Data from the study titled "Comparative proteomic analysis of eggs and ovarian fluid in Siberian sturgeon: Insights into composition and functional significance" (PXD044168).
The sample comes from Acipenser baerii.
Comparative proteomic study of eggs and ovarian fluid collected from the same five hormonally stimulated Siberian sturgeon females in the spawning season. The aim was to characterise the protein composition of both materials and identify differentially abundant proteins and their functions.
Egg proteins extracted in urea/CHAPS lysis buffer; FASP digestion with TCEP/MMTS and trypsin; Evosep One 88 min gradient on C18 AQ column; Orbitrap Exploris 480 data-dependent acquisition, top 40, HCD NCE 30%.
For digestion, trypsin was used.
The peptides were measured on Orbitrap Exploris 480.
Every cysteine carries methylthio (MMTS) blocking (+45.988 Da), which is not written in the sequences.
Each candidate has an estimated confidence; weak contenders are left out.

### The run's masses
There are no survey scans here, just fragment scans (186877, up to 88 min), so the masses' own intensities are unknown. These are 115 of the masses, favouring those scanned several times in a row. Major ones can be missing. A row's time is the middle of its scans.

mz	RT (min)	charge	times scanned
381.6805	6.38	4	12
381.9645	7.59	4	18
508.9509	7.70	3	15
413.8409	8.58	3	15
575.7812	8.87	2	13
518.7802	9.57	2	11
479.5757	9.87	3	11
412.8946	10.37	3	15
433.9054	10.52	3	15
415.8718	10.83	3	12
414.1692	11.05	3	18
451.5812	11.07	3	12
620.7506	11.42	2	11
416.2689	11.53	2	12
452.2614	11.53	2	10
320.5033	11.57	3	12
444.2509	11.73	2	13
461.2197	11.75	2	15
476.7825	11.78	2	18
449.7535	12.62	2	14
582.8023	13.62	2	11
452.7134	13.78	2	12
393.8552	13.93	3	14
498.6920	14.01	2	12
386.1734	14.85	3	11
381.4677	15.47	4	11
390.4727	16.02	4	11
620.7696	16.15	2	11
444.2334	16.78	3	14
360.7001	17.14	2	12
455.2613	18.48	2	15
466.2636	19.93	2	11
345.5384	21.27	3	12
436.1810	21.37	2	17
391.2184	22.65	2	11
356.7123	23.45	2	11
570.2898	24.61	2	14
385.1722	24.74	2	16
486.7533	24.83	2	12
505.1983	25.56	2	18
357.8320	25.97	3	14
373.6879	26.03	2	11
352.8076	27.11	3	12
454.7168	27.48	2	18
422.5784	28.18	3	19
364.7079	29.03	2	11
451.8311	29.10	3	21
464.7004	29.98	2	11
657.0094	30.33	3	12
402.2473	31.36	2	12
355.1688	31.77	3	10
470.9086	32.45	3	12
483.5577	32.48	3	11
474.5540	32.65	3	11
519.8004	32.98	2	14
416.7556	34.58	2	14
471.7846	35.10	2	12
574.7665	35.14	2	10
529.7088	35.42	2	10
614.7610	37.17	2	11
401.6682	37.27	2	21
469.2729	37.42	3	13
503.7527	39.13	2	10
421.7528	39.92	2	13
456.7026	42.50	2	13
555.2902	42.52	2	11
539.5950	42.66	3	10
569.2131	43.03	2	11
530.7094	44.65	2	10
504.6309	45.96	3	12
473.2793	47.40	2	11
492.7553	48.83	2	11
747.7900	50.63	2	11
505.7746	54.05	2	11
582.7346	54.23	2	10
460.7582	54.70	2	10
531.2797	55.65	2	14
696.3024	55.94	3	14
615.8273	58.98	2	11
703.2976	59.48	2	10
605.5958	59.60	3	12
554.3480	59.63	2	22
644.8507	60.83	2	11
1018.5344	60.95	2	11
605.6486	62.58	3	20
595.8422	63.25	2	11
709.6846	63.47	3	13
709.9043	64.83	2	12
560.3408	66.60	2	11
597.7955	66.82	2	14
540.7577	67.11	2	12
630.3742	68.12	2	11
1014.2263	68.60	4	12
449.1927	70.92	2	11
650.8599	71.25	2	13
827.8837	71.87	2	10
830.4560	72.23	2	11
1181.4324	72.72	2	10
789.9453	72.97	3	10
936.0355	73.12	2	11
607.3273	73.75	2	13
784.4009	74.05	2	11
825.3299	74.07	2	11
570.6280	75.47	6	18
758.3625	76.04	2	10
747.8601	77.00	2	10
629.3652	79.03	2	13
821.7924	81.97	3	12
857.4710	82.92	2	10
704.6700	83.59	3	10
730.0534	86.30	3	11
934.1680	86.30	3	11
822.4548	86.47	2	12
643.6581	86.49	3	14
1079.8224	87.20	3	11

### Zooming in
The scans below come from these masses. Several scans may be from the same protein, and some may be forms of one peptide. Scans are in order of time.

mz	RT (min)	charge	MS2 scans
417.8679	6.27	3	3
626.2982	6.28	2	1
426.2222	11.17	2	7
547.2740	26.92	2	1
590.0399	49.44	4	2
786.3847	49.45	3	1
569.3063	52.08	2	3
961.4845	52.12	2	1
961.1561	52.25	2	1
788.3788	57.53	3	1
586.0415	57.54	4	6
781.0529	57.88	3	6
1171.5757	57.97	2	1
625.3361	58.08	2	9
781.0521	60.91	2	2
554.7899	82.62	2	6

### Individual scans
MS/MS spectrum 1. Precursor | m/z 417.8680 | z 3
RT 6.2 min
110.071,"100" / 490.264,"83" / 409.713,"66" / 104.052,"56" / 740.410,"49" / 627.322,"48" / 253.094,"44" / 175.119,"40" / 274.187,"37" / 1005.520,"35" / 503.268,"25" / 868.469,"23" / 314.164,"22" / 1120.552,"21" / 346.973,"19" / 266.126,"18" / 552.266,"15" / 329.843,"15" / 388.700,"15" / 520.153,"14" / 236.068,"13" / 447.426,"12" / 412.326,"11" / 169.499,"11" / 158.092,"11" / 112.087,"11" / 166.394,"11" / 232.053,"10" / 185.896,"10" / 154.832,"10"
Shortlist:
  MDHQLHSEVR: 0.99
Source protein: Vitellogenin (E1AW13, Acipenser baerii)
Identified fragments: {"imm. M": 104.052, "imm. H": 110.071, "imm. R-17": 112.087, "y1-17": 158.092, "y1": 175.119, "internal DH": 253.094, "internal HQ": 266.126, "y2": 274.187, "y5^2": 314.164, "y4": 490.264, "y8^2": 503.268, "y9-17^2": 552.266, "y5": 627.322, "y6": 740.410, "y7": 868.469, "y8": 1005.520, "y9": 1120.552}

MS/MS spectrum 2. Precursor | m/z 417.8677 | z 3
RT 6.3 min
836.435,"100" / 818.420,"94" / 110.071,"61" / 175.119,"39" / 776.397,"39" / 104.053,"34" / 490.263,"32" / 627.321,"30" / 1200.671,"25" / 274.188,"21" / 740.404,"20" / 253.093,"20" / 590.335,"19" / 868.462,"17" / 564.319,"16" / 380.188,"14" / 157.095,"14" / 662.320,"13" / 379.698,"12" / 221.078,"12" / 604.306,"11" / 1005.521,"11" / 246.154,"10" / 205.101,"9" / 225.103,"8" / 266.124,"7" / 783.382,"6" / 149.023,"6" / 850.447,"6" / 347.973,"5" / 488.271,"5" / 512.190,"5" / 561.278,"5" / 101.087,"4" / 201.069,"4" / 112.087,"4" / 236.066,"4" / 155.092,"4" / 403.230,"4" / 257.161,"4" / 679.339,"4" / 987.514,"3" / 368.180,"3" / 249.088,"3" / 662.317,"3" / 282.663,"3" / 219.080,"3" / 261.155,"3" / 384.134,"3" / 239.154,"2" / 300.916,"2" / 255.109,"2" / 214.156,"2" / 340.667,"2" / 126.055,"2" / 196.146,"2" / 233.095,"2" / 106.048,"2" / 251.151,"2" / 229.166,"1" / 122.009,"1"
Same precursor as scan 1 and at about the same time. Shared peaks include scan 1's y1, y2, y4, y5, y6, y7 and y8.
Shortlist:
  MDHQLHSEVR: 0.99
Source protein: Vitellogenin (E1AW13, Acipenser baerii)
Identified fragments: {"imm. M": 104.053, "imm. H": 110.071, "imm. R-17": 112.087, "y1": 175.119, "a2": 219.080, "y2-17": 257.161, "y2": 274.188, "b3": 384.134, "y3": 403.230, "y4": 490.263, "b4": 512.190, "y5": 627.321, "y6": 740.404, "y7-18": 850.447, "y7": 868.462, "y8-18": 987.514, "y8": 1005.521}

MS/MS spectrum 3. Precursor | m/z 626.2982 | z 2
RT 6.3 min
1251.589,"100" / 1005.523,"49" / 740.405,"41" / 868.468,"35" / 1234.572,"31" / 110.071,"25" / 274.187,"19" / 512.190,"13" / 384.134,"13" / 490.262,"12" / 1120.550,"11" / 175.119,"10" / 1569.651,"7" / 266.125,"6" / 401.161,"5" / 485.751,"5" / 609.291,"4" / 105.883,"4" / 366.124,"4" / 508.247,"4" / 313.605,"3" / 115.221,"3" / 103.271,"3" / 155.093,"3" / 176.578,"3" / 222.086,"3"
Same neutral mass as scan 1, in a different charge state and at about the same time. Recurring here: scan 1's y1, y2, y4, y6, y7, y8 and y9.
Shortlist:
  MDHQLHSEVR: 0.99
Source protein: Vitellogenin (E1AW13, Acipenser baerii)
Identified fragments: {"imm. H": 110.071, "y1": 175.119, "internal HQ": 266.125, "y2": 274.187, "b3-18": 366.124, "b3": 384.134, "y4": 490.262, "b4": 512.190, "y6": 740.405, "y7": 868.468, "y8": 1005.523, "y9": 1120.550, "parent": 1251.589}

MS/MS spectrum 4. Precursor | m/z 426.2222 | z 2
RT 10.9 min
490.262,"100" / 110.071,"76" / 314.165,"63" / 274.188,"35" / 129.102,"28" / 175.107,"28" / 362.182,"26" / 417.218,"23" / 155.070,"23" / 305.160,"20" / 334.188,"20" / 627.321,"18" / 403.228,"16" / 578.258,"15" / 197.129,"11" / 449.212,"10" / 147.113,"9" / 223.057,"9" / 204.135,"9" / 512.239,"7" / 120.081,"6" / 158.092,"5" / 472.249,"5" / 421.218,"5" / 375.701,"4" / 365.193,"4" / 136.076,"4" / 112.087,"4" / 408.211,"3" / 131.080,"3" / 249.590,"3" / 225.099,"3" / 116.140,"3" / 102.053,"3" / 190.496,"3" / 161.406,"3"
Against scan 2, the neutral mass is about 400.15 Da lighter. The peaks in common include scan 2's y2, y3, y4 and y5.
Shortlist:
  [Gln->pyro-Glu]-QLHSEVR: 0.98
Source protein: Vitellogenin (E1AW13, Acipenser baerii)
Identified fragments: {"imm. H": 110.071, "imm. R-17": 112.087, "y1-17": 158.092, "a2": 197.129, "internal HS": 225.099, "y2": 274.188, "y5-18^2": 305.160, "y5^2": 314.165, "a3": 334.188, "b3": 362.182, "y3": 403.228, "parent-18^2": 417.218, "a4": 421.218, "b4": 449.212, "y4-18": 472.249, "y4": 490.262, "b5": 578.258, "y5": 627.321}

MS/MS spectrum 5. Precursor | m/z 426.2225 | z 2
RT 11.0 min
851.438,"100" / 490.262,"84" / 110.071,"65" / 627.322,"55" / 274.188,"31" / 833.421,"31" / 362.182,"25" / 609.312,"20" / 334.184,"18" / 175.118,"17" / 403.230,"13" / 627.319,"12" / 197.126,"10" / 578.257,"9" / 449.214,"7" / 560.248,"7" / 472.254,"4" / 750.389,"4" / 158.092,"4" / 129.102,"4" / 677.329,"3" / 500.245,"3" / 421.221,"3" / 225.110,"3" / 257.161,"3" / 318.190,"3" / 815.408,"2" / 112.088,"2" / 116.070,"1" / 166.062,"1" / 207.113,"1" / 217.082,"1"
Same precursor as scan 4 and at about the same time. Shared peaks include that scan's b3, b4, b5, y2, y3, y4 and y5.
Shortlist:
  [Gln->pyro-Glu]-QLHSEVR: 0.99
Source protein: Vitellogenin (E1AW13, Acipenser baerii)
Identified fragments: {"imm. H": 110.071, "imm. R-17": 112.088, "y1-17": 158.092, "y1": 175.118, "a2": 197.126, "b2-18": 207.113, "internal SE": 217.082, "b4^2": 225.110, "y2-17": 257.161, "y2": 274.188, "a3": 334.184, "b3": 362.182, "y3": 403.230, "a4": 421.221, "b4": 449.214, "y4-18": 472.254, "y4": 490.262, "b5-18": 560.248, "b5": 578.257, "y5-18": 609.312, "y5": 627.322, "b6": 677.329, "parent": 851.438}

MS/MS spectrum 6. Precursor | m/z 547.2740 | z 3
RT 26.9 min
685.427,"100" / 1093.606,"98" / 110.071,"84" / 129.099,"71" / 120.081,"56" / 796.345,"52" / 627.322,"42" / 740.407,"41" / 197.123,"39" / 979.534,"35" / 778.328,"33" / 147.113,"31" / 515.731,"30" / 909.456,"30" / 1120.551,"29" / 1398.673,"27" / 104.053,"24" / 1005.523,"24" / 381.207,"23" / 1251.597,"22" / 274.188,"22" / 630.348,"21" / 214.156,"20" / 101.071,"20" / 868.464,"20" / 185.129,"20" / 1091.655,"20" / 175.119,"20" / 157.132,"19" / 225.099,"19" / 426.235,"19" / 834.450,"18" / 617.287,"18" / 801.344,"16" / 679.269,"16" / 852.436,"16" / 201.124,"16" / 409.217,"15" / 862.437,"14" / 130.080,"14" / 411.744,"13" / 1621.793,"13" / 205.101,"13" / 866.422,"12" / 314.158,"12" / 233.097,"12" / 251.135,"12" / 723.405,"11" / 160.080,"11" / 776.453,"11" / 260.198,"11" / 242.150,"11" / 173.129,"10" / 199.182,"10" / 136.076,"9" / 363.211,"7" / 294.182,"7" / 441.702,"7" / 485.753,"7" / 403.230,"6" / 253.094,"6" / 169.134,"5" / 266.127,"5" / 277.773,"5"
Against scan 1, the neutral mass is about 388.22 Da heavier. Recurring here: scan 1's y1, y2, y5, y6, y7, y8 and y9.
Shortlist:
  QLFMDHQLHSEVR: 0.99
Source protein: Vitellogenin (E1AW13, Acipenser baerii)
Identified fragments: {"a1": 101.071, "imm. M": 104.053, "imm. H": 110.071, "imm. F": 120.081, "y1": 175.119, "a2": 214.156, "b2": 242.150, "y2": 274.188, "y3": 403.230, "b7-18^2": 441.702, "y5": 627.322, "y6": 740.407, "y7": 868.464, "y8": 1005.523, "y9": 1120.551, "y10": 1251.597, "y11": 1398.673}

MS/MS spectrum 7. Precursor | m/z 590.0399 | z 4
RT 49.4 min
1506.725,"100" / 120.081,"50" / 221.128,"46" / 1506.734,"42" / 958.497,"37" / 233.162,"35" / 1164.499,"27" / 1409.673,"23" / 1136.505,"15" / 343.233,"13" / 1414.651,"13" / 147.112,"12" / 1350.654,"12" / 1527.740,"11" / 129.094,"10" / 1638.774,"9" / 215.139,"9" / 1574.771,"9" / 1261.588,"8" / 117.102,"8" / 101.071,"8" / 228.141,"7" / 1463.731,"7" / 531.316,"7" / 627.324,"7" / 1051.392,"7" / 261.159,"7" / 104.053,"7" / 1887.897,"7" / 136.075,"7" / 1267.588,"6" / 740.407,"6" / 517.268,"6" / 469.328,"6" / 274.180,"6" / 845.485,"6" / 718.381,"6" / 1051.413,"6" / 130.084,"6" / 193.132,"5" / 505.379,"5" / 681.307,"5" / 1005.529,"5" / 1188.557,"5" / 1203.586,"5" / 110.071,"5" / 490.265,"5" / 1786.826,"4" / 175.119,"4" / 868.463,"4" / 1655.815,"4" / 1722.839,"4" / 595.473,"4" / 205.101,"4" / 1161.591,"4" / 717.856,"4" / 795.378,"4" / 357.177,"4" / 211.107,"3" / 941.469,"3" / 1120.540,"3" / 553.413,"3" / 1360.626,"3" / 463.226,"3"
Relative to scan 6, the neutral mass is about 717.33 Da heavier. The peaks in common include scan 6's y1, y5, y6, y7, y8 and y9.
Shortlist:
  VQELTMQLFM[Oxidation]DHQLHSEVR: 0.99
Source protein: Vitellogenin (E1AW13, Acipenser baerii)
Identified fragments: {"imm. Q": 101.071, "imm. M": 104.053, "imm. H": 110.071, "imm. F": 120.081, "y1": 175.119, "b2-17": 211.107, "b3": 357.177, "y4": 490.265, "y5": 627.324, "y6": 740.407, "y7": 868.463, "y8": 1005.529, "y9": 1120.540, "y10-64": 1203.586, "y10": 1267.588, "y11-64": 1350.654, "y11": 1414.651, "y12": 1527.740, "y13-17": 1638.774, "y13": 1655.815, "y14-64": 1722.839, "y14": 1786.826, "y15": 1887.897}

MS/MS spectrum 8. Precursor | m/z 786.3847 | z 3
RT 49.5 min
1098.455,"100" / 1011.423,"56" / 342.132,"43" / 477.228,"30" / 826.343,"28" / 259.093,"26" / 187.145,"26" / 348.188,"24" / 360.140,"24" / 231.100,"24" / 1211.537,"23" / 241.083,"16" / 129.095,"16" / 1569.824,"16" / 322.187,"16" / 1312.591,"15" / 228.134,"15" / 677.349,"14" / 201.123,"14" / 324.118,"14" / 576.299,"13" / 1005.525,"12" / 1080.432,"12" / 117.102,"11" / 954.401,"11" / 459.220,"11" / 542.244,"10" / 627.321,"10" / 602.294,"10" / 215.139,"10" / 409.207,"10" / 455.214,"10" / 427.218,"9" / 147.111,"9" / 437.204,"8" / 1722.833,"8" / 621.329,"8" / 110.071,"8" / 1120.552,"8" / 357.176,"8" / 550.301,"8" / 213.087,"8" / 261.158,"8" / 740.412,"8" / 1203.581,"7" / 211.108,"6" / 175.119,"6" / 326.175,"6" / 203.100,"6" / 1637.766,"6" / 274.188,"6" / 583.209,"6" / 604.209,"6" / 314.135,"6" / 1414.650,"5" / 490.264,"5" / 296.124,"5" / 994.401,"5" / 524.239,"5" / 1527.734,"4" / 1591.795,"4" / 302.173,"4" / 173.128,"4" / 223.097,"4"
Same neutral mass as scan 7, at another charge and at about the same time. Shared peaks include that scan's y1, y4, y5, y6, y8, y9, y11 and y12.
Shortlist:
  VQELTMQLFM[Oxidation]DHQLHSEVR: 0.90
Source protein: Vitellogenin (E1AW13, Acipenser baerii)
Identified fragments: {"imm. H": 110.071, "y1": 175.119, "b2-17": 211.108, "b2": 228.134, "y2": 274.188, "b3": 357.176, "y4": 490.264, "y5": 627.321, "y6": 740.412, "y8": 1005.525, "y9": 1120.552, "y10-64": 1203.581, "y11": 1414.650, "y12": 1527.734, "y13-64": 1591.795, "y13-18": 1637.766, "y14-64": 1722.833}

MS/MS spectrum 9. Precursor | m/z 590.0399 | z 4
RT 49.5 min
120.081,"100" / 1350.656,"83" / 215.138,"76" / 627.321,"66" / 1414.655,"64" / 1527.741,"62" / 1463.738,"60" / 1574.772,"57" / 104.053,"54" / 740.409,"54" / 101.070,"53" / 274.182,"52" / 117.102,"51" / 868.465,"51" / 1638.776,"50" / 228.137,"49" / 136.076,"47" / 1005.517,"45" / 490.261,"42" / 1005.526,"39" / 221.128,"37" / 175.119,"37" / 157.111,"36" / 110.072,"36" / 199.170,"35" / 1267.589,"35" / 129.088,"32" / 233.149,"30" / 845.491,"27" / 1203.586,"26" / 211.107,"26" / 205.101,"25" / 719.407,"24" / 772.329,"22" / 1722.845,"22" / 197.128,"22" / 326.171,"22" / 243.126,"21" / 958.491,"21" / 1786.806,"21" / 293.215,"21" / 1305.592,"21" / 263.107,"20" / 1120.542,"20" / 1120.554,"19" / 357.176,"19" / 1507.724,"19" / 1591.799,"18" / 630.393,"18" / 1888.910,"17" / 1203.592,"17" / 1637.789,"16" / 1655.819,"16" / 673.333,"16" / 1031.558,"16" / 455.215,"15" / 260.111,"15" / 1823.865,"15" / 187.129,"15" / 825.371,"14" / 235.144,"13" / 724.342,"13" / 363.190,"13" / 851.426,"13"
Same precursor as scan 7 and at about the same time. The peaks in common include scan 7's y6, y7, y8, y9, y10, y11, y12 and y13.
Shortlist:
  VQELTMQLFM[Oxidation]DHQLHSEVR: 0.98
Source protein: Vitellogenin (E1AW13, Acipenser baerii)
Identified fragments: {"imm. Q": 101.070, "imm. M": 104.053, "imm. H": 110.072, "imm. F": 120.081, "y1": 175.119, "internal LT-18": 197.128, "b2-17": 211.107, "internal LT": 215.138, "b2": 228.137, "b3": 357.176, "y4": 490.261, "y5": 627.321, "y6": 740.409, "y7-17": 851.426, "y7": 868.465, "y8": 1005.526, "y18-18^2": 1120.542, "y9": 1120.554, "y10-64": 1203.586, "y10": 1267.589, "y11-64": 1350.656, "y11": 1414.655, "y12-64": 1463.738, "y12": 1527.741, "y13-64": 1591.799, "y13-18": 1637.789, "y13-17": 1638.776, "y13": 1655.819, "y14-64": 1722.845}

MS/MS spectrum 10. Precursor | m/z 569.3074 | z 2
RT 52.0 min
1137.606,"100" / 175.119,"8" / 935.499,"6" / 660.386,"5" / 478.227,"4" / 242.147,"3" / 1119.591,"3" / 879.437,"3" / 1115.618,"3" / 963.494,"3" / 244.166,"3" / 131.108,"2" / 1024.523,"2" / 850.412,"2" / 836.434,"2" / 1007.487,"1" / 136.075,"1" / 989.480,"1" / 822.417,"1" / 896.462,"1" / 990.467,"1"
Shortlist:
  IQVDAVMALR and a sodium ion in place of a proton (+21.982 Da), position not fixed by the fragments: 0.90
Source protein: Vitellogenin (E1AW13, Acipenser baerii)
Identified fragments: {"y1": 175.119, "b2": 242.147, "b4": 478.227, "y6": 660.386, "a8": 822.417, "b8": 850.412, "y8-17": 879.437, "y8": 896.462, "a9": 935.499, "b9": 963.494, "y9-17": 1007.487, "y9": 1024.523, "parent": 1137.606}

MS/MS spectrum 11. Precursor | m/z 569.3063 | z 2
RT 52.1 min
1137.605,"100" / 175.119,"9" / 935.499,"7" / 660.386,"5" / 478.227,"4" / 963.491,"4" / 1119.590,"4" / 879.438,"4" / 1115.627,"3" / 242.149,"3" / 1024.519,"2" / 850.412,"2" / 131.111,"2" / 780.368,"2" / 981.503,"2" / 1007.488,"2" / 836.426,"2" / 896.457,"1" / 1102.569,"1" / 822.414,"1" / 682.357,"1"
Same precursor as scan 10 and at about the same time. The peaks in common include that scan's b2, b4, b8, b9, y1, y6, y8 and y9.
Shortlist:
  IQVDAVMALR and a sodium ion in place of a proton (+21.982 Da), position not fixed by the fragments: 0.90
Source protein: Vitellogenin (E1AW13, Acipenser baerii)
Identified fragments: {"y1": 175.119, "b2": 242.149, "b4": 478.227, "y6": 660.386, "y7-17": 780.368, "a8": 822.414, "b8": 850.412, "y8-17": 879.438, "y8": 896.457, "a9": 935.499, "b9": 963.491, "y9-17": 1007.488, "y9": 1024.519, "parent": 1137.605}

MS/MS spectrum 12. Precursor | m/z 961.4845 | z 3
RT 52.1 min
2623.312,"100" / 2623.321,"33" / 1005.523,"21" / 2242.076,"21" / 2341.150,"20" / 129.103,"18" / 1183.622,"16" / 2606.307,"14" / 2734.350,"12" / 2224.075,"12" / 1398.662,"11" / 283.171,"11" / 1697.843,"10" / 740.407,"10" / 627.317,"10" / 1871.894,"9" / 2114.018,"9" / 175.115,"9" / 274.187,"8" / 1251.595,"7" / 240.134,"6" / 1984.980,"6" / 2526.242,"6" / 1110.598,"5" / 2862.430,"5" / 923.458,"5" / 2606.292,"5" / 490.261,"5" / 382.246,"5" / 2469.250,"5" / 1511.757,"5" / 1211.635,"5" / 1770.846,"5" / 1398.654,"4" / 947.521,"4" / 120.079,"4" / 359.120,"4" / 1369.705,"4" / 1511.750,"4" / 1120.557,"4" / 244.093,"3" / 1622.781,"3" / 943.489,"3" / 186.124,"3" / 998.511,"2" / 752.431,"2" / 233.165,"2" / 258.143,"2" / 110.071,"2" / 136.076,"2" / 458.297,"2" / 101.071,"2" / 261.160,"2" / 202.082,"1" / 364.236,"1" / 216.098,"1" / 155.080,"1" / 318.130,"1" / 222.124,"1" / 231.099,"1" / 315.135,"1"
Shortlist:
  KEPGKVQELTMQLFMDHQLHSEVR isolated at M+2: 0.99
Source protein: Vitellogenin (E1AW13, Acipenser baerii)
Identified fragments: {"imm. Q": 101.071, "imm. H": 110.071, "imm. F": 120.079, "internal PG": 155.080, "internal GK": 186.124, "internal LF-28": 233.165, "b2-18": 240.134, "b2": 258.143, "internal LF": 261.160, "y2": 274.187, "internal PGKV": 382.246, "y4": 490.261, "y5": 627.317, "y6": 740.407, "y8": 1005.523, "y9": 1120.557, "y10": 1251.595, "b12": 1369.705, "y11": 1398.662, "y12": 1511.750, "y13-17": 1622.781, "y14": 1770.846, "y15": 1871.894, "y16": 1984.980, "y17": 2114.018, "y18-18": 2224.075, "y18": 2242.076, "y19": 2341.150, "y20": 2469.250, "y21": 2526.242, "y22-17": 2606.292, "y22": 2623.312, "y23-18": 2734.350}

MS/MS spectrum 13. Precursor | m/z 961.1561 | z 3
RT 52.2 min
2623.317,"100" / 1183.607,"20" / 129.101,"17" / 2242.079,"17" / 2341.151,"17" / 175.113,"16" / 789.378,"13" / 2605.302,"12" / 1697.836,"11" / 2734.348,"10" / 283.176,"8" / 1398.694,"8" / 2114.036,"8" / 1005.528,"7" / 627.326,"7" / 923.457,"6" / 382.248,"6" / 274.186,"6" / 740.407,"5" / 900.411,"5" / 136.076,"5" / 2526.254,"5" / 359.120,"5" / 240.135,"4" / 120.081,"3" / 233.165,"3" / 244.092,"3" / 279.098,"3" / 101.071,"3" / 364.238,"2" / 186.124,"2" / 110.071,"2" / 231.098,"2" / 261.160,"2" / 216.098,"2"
Shortlist:
  KEPGKVQELTMQLFMDHQLHSEVR isolated at M+1: 0.90
Source protein: Vitellogenin (E1AW13, Acipenser baerii)
Identified fragments: {"imm. Q": 101.071, "imm. H": 110.071, "imm. F": 120.081, "internal GK": 186.124, "internal LF-28": 233.165, "b2-18": 240.135, "internal LF": 261.160, "y2": 274.186, "internal PGK": 283.176, "internal PGKV": 382.248, "y5": 627.326, "y6": 740.407, "y8": 1005.528, "y17": 2114.036, "y18": 2242.079, "y19": 2341.151, "y21": 2526.254, "y22-18": 2605.302, "y22": 2623.317, "y23-18": 2734.348}

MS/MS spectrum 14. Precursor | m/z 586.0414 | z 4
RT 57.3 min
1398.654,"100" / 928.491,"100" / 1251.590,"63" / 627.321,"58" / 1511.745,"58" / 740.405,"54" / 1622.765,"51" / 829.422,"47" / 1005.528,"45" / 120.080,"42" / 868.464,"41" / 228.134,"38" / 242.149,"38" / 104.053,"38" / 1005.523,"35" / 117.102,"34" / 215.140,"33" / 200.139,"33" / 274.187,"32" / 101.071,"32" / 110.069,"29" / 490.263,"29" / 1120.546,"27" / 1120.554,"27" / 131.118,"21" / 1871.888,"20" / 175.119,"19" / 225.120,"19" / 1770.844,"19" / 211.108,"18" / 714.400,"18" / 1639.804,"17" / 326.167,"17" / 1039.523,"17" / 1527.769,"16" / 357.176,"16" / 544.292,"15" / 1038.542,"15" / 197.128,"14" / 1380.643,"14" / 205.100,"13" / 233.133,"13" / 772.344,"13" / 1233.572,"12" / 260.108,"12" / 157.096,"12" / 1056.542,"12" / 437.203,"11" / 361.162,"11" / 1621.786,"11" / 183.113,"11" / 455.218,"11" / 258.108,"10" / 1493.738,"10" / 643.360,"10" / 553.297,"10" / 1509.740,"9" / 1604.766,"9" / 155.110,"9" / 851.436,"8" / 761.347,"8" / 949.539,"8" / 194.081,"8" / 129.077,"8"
Compared with scan 7, this peptide measures about 15.99 Da lighter. Shared peaks include scan 7's b3, y1, y4, y5, y6, y7, y8 and y9. Shifted by that mass: that scan's y10 to 1251.590, y11 to 1398.654, y12 to 1511.745, y13 to 1639.804, y14 to 1770.844.
Shortlist:
  VQELTMQLFMDHQLHSEVR: 0.99
Source protein: Vitellogenin (E1AW13, Acipenser baerii)
Identified fragments: {"imm. Q": 101.071, "imm. M": 104.053, "imm. F": 120.080, "y1": 175.119, "internal LT-18": 197.128, "a2": 200.139, "b2-17": 211.108, "internal LT": 215.140, "b2": 228.134, "internal QL": 242.149, "internal QE": 258.108, "internal MQ": 260.108, "y2": 274.187, "b3": 357.176, "y4": 490.263, "b5-18": 553.297, "y5": 627.321, "y6": 740.405, "y7-17": 851.436, "y7": 868.464, "y8": 1005.523, "y9": 1120.546, "y10-18": 1233.572, "y10": 1251.590, "y11-18": 1380.643, "y11": 1398.654, "y12-18": 1493.738, "y12": 1511.745, "y13-18": 1621.786, "y13-17": 1622.765, "y13": 1639.804, "y14": 1770.844, "y15": 1871.888}

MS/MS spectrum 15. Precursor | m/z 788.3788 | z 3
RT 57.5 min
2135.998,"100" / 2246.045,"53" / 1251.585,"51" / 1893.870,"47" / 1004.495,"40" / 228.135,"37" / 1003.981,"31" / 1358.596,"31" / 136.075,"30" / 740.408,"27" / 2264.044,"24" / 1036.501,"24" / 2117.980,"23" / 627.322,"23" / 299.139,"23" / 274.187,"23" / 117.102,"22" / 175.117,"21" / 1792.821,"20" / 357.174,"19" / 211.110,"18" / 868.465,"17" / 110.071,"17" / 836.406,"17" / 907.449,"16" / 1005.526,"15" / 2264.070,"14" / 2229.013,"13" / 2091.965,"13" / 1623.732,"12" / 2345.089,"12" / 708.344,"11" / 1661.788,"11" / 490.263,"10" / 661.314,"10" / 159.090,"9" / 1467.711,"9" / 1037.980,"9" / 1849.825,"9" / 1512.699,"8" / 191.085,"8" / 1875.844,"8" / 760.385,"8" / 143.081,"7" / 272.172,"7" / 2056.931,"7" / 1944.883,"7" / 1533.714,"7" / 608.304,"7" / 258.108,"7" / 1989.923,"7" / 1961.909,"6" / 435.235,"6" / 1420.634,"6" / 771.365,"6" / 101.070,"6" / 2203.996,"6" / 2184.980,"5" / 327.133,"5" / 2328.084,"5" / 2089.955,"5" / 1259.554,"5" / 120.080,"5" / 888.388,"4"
Relative to scan 14, the neutral mass is about 21.98 Da heavier. Recurring here: that scan's b3, y1, y2, y4, y5, y6, y7 and y8. Moved by the same mass: scan 14's y11 to 1420.634, y12 to 1533.714, y13 to 1661.788, y14 to 1792.821, y15 to 1893.870.
Shortlist:
  VQELTMQLFMDHQLHSEVR with a sodium ion in place of a proton (+21.982 Da); the site is not settled: 0.90
Source protein: Vitellogenin (E1AW13, Acipenser baerii)
Identified fragments: {"imm. Q": 101.070, "imm. H": 110.071, "imm. F": 120.080, "y1": 175.117, "b2-17": 211.110, "b2": 228.135, "internal QE": 258.108, "y2": 274.187, "b3": 357.174, "y4": 490.263, "y5": 627.322, "y6": 740.408, "y7": 868.465, "y14-17^2": 888.388, "y16^2": 1003.981, "y8": 1005.526, "b11": 1358.596, "y11": 1420.634, "y12": 1533.714, "b13": 1623.732, "y13": 1661.788, "y14": 1792.821, "y15-18": 1875.844, "y15": 1893.870, "y16-17": 1989.923, "b17": 2089.955, "y17-18": 2117.980, "y17": 2135.998, "y18-18": 2246.045, "y18": 2264.044}

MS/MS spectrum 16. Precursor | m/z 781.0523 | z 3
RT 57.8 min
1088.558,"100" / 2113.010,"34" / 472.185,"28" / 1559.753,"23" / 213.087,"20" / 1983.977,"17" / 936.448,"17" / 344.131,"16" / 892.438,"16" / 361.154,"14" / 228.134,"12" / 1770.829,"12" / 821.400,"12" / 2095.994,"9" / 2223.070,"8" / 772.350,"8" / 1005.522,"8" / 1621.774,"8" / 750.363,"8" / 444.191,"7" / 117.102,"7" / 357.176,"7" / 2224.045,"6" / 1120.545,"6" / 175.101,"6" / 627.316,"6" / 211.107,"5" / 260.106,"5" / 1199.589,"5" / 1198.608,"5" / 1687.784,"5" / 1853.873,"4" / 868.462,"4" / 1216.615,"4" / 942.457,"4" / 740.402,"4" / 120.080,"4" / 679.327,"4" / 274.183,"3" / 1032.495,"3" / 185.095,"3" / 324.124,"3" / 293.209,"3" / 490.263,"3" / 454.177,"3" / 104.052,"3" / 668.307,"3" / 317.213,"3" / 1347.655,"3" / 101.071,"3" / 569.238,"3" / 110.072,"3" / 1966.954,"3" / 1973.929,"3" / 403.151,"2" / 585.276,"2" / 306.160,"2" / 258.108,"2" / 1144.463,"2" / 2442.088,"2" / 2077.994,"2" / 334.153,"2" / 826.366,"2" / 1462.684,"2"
Same neutral mass as scan 14, at another charge. Recurring here: scan 14's y2, y4, y5, y6, y7, y8, y9 and y14.
Shortlist:
  VQELTMQLFMDHQLHSEVR: 0.99
Source protein: Vitellogenin (E1AW13, Acipenser baerii)
Identified fragments: {"imm. Q": 101.071, "imm. M": 104.052, "imm. H": 110.072, "imm. F": 120.080, "b2-17": 211.107, "b2": 228.134, "y2": 274.183, "b3": 357.176, "internal TMQ": 361.154, "y4": 490.263, "y5": 627.316, "y6": 740.402, "y7": 868.462, "y15^2": 936.448, "y8": 1005.522, "y9": 1120.545, "y13-18": 1621.774, "y14": 1770.829, "y15-18": 1853.873, "y16-18": 1966.954, "y17-18": 2095.994, "y18-18": 2224.045}

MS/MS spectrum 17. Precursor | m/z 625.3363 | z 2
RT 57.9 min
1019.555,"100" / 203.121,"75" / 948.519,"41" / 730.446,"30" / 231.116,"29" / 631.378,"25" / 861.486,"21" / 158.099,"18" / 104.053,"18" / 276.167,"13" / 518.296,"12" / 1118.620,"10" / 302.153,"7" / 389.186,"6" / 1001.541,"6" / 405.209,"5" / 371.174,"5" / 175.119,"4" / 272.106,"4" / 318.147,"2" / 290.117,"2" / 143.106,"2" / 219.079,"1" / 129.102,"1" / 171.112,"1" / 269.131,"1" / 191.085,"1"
Shortlist:
  MVASMVLLETR: 0.99
Source protein: Vitellogenin (E1AW13, Acipenser baerii)
Identified fragments: {"imm. M": 104.053, "internal VA": 171.112, "y1": 175.119, "internal SM-28": 191.085, "a2": 203.121, "internal SM": 219.079, "b2": 231.116, "internal ASM-18": 272.106, "y2": 276.167, "internal ASM": 290.117, "b3": 302.153, "internal SMV": 318.147, "b4-18": 371.174, "b4": 389.186, "y3": 405.209, "y4": 518.296, "y5": 631.378, "y6": 730.446, "y7": 861.486, "y8": 948.519, "y9-18": 1001.541, "y9": 1019.555, "y10": 1118.620}

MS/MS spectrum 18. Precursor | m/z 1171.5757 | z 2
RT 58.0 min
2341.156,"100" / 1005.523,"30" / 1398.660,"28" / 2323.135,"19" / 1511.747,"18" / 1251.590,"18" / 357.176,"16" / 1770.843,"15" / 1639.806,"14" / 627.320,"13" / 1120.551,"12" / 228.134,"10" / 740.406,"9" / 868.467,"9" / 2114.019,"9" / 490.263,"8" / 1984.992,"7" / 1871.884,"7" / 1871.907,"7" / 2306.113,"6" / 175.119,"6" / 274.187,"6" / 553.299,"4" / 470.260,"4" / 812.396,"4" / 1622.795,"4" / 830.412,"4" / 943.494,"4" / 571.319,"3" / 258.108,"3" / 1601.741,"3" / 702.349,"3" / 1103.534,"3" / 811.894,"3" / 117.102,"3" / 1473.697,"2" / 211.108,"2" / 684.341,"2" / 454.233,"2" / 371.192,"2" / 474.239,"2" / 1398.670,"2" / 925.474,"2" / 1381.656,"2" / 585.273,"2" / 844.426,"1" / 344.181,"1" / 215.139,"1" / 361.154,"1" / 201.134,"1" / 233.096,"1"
Shortlist:
  VQELTMQLFMDHQLHSEVR isolated at M+1: 0.99
Source protein: Vitellogenin (E1AW13, Acipenser baerii)
Identified fragments: {"y1": 175.119, "b2-17": 211.108, "internal LT": 215.139, "b2": 228.134, "internal TM": 233.096, "internal QE": 258.108, "y2": 274.187, "internal ELT": 344.181, "b3": 357.176, "internal TMQ": 361.154, "internal QEL": 371.192, "b4": 470.260, "internal LTMQ": 474.239, "y4": 490.263, "b5-18": 553.299, "y5": 627.320, "b6-18": 684.341, "b6": 702.349, "y6": 740.406, "y13-17^2": 811.894, "b7-18": 812.396, "b7": 830.412, "y7": 868.467, "b8-18": 925.474, "b8": 943.494, "y8": 1005.523, "y9-17": 1103.534, "y9": 1120.551, "y10": 1251.590, "y11": 1398.660, "b12": 1473.697, "y12": 1511.747, "b13": 1601.741, "y13": 1639.806, "y14": 1770.843, "y15": 1871.884, "y16": 1984.992, "y17": 2114.019, "parent": 2341.156}

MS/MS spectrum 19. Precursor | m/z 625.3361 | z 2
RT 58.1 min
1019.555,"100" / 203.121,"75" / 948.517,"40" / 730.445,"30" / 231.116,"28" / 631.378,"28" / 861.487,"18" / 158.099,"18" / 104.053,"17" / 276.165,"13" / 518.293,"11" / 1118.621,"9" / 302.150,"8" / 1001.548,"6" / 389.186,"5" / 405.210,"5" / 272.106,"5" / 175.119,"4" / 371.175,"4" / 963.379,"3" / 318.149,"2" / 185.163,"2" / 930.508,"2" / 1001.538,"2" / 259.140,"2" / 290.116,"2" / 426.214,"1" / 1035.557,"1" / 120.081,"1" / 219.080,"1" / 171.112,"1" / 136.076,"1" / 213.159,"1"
The same precursor as scan 17 and at about the same time. Recurring here: scan 17's y3, y4, y5, y6, y7, y8, y9 and y10.
Shortlist:
  MVASMVLLETR: 0.99
Source protein: Vitellogenin (E1AW13, Acipenser baerii)
Identified fragments: {"imm. M": 104.053, "internal VA": 171.112, "y1": 175.119, "internal VL-28": 185.163, "a2": 203.121, "internal VL": 213.159, "internal SM": 219.080, "b2": 231.116, "y2-17": 259.140, "internal ASM-18": 272.106, "y2": 276.165, "internal ASM": 290.116, "b3": 302.150, "internal SMV": 318.149, "b4-18": 371.175, "b4": 389.186, "y3": 405.210, "y4": 518.293, "y5": 631.378, "y6": 730.445, "y7": 861.487, "y8-18": 930.508, "y8": 948.517, "y9-18": 1001.548, "y9": 1019.555, "y10": 1118.621}

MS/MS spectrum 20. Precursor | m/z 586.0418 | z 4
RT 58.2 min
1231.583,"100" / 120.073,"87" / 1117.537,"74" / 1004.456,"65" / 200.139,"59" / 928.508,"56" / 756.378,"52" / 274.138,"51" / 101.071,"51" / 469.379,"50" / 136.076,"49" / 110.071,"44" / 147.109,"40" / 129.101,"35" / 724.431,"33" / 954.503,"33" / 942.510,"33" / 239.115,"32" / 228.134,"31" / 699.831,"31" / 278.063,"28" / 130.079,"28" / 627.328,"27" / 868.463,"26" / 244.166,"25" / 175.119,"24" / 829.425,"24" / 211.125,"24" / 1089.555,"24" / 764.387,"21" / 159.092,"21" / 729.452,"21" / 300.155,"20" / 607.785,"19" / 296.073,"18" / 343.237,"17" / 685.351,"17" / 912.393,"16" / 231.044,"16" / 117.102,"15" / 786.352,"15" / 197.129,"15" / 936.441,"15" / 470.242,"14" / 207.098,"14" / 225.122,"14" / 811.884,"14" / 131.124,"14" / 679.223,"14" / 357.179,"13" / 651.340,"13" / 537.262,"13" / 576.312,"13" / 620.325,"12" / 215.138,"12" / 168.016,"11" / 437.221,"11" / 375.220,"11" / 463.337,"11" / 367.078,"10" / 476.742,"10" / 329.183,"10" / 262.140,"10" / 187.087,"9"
Same precursor as scan 14. Recurring here: scan 14's b2, b3, y1, y5 and y7.
Shortlist:
  VQELTMQLFMDHQLHSEVR: 0.90
Source protein: Vitellogenin (E1AW13, Acipenser baerii)
Identified fragments: {"imm. Q": 101.071, "imm. H": 110.071, "y1": 175.119, "a2": 200.139, "b2": 228.134, "a3": 329.183, "b3": 357.179, "y5": 627.328, "y11^2": 699.831, "y12^2": 756.378, "y13-17^2": 811.884, "y7": 868.463, "y15^2": 936.441}

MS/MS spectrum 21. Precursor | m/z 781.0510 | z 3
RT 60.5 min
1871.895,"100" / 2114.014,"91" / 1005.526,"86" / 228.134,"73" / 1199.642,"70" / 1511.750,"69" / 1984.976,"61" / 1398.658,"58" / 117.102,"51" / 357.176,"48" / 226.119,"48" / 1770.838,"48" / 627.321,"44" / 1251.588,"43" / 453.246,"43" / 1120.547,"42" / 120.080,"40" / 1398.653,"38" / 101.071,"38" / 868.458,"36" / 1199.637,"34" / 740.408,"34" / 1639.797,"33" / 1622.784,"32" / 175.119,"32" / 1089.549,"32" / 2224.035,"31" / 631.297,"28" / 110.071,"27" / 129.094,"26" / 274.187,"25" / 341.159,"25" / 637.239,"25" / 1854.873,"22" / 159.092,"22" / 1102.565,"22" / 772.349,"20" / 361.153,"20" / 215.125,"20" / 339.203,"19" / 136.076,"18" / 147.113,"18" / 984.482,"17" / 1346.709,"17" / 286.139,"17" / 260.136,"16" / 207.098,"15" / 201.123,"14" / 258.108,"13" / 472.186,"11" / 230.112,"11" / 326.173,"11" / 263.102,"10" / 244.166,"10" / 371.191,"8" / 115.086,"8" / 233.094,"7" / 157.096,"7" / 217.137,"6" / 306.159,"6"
Same precursor as scan 16, but 3 min later. Shared peaks include scan 16's b3, y2, y5, y6, y7, y8, y9 and y14.
Shortlist:
  VQELTMQLFMDHQLHSEVR: 0.99
Source protein: Vitellogenin (E1AW13, Acipenser baerii)
Identified fragments: {"imm. Q": 101.071, "imm. H": 110.071, "imm. F": 120.080, "y1": 175.119, "b2": 228.134, "internal QE-28": 230.112, "internal TM": 233.094, "internal QE": 258.108, "y2": 274.187, "b3": 357.176, "internal TMQ": 361.153, "internal QEL": 371.191, "y5": 627.321, "y6": 740.408, "y7": 868.458, "y16-17^2": 984.482, "y8": 1005.526, "y9": 1120.547, "y10": 1251.588, "y11": 1398.658, "y12": 1511.750, "y13-17": 1622.784, "y13": 1639.797, "y14": 1770.838, "y15-17": 1854.873, "y15": 1871.895, "y16": 1984.976, "y17": 2114.014}

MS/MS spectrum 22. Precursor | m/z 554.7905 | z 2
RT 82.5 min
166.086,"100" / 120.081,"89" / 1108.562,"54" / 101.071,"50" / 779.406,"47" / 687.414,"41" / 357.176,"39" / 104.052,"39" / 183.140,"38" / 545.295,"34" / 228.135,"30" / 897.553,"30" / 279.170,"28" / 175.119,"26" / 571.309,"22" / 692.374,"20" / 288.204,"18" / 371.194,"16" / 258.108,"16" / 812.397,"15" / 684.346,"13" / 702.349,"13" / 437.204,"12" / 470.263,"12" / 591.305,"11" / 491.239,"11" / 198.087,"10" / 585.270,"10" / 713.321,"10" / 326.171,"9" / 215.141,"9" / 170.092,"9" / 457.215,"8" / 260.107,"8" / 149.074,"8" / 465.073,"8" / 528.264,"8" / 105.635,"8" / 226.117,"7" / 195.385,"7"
Against scan 14, the neutral mass is about 1232.57 Da lighter. The peaks in common include scan 14's b2 and b3. Shifted by that mass: that scan's y11 to 166.086 (y1 here), y12 to 279.170 (y2 here).
Shortlist:
  VQELTMQLF: 0.99
Source protein: Vitellogenin (E1AW13, Acipenser baerii)
Identified fragments: {"imm. Q": 101.071, "imm. M": 104.052, "imm. F": 120.081, "y1": 166.086, "internal LT": 215.141, "b2": 228.135, "internal QE": 258.108, "internal MQ": 260.107, "y2": 279.170, "b3": 357.176, "internal QEL": 371.194, "b4": 470.263, "b5": 571.309, "b6": 702.349, "b7-18": 812.397}

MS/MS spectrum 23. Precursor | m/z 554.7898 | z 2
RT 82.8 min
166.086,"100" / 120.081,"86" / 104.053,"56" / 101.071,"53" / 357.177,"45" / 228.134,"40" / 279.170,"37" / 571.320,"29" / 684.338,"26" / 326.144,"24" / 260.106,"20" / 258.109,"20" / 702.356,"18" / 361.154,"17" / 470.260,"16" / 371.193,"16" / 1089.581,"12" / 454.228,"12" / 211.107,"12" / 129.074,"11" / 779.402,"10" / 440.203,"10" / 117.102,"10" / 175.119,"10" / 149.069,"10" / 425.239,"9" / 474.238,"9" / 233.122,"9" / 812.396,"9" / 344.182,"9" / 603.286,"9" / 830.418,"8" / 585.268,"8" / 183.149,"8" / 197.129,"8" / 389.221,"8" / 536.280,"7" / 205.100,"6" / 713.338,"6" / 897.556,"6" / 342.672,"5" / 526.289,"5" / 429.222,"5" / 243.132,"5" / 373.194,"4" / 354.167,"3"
Same precursor as scan 22 and at about the same time. Recurring here: that scan's b2, b3, b4, b6, y1 and y2.
Shortlist:
  VQELTMQLF: 0.99
Source protein: Vitellogenin (E1AW13, Acipenser baerii)
Identified fragments: {"imm. Q": 101.071, "imm. M": 104.053, "imm. F": 120.081, "y1": 166.086, "b2-17": 211.107, "b2": 228.134, "internal EL": 243.132, "internal QE": 258.109, "internal MQ": 260.106, "y2": 279.170, "internal ELT": 344.182, "b3": 357.177, "internal TMQ": 361.154, "internal QEL": 371.193, "y3-18": 389.221, "b4": 470.260, "internal LTMQ": 474.238, "b6-18": 684.338, "b6": 702.356, "b7-18": 812.396}

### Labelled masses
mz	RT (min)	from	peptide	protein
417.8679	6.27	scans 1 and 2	MDHQLHSEVR	Vitellogenin (E1AW13)
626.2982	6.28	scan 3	MDHQLHSEVR	Vitellogenin (E1AW13)
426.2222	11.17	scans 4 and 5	[Gln->pyro-Glu]-QLHSEVR	Vitellogenin (E1AW13)
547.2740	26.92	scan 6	QLFMDHQLHSEVR	Vitellogenin (E1AW13)
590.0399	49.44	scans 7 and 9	VQELTMQLFM[Oxidation]DHQLHSEVR	Vitellogenin (E1AW13)
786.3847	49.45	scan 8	VQELTMQLFM[Oxidation]DHQLHSEVR	Vitellogenin (E1AW13)
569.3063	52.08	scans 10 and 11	IQVDAVMALR plus a sodium ion in place of a proton (+21.982 Da), site not determined	Vitellogenin (E1AW13)
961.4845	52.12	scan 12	KEPGKVQELTMQLFMDHQLHSEVR isolated at M+2	Vitellogenin (E1AW13)
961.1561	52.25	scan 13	KEPGKVQELTMQLFMDHQLHSEVR isolated at M+1	Vitellogenin (E1AW13)
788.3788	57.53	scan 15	VQELTMQLFMDHQLHSEVR plus a sodium ion in place of a proton (+21.982 Da), site not determined	Vitellogenin (E1AW13)
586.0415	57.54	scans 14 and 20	VQELTMQLFMDHQLHSEVR	Vitellogenin (E1AW13)
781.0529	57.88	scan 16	VQELTMQLFMDHQLHSEVR	Vitellogenin (E1AW13)
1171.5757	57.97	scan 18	VQELTMQLFMDHQLHSEVR isolated at M+1	Vitellogenin (E1AW13)
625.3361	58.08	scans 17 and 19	MVASMVLLETR	Vitellogenin (E1AW13)
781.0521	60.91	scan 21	VQELTMQLFMDHQLHSEVR	Vitellogenin (E1AW13)
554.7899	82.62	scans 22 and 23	VQELTMQLF	Vitellogenin (E1AW13)

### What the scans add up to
- Scans 1, 2, 3, 4, 5, 6, 7, 8, 9, 10, 11, 12, 13, 14, 15, 16, 17, 18, 19, 20, 21, 22 and 23: 8 peptides of Vitellogenin (E1AW13, Acipenser baerii). These scans cover residues 499-508 and 513-547 of its 1669 residues.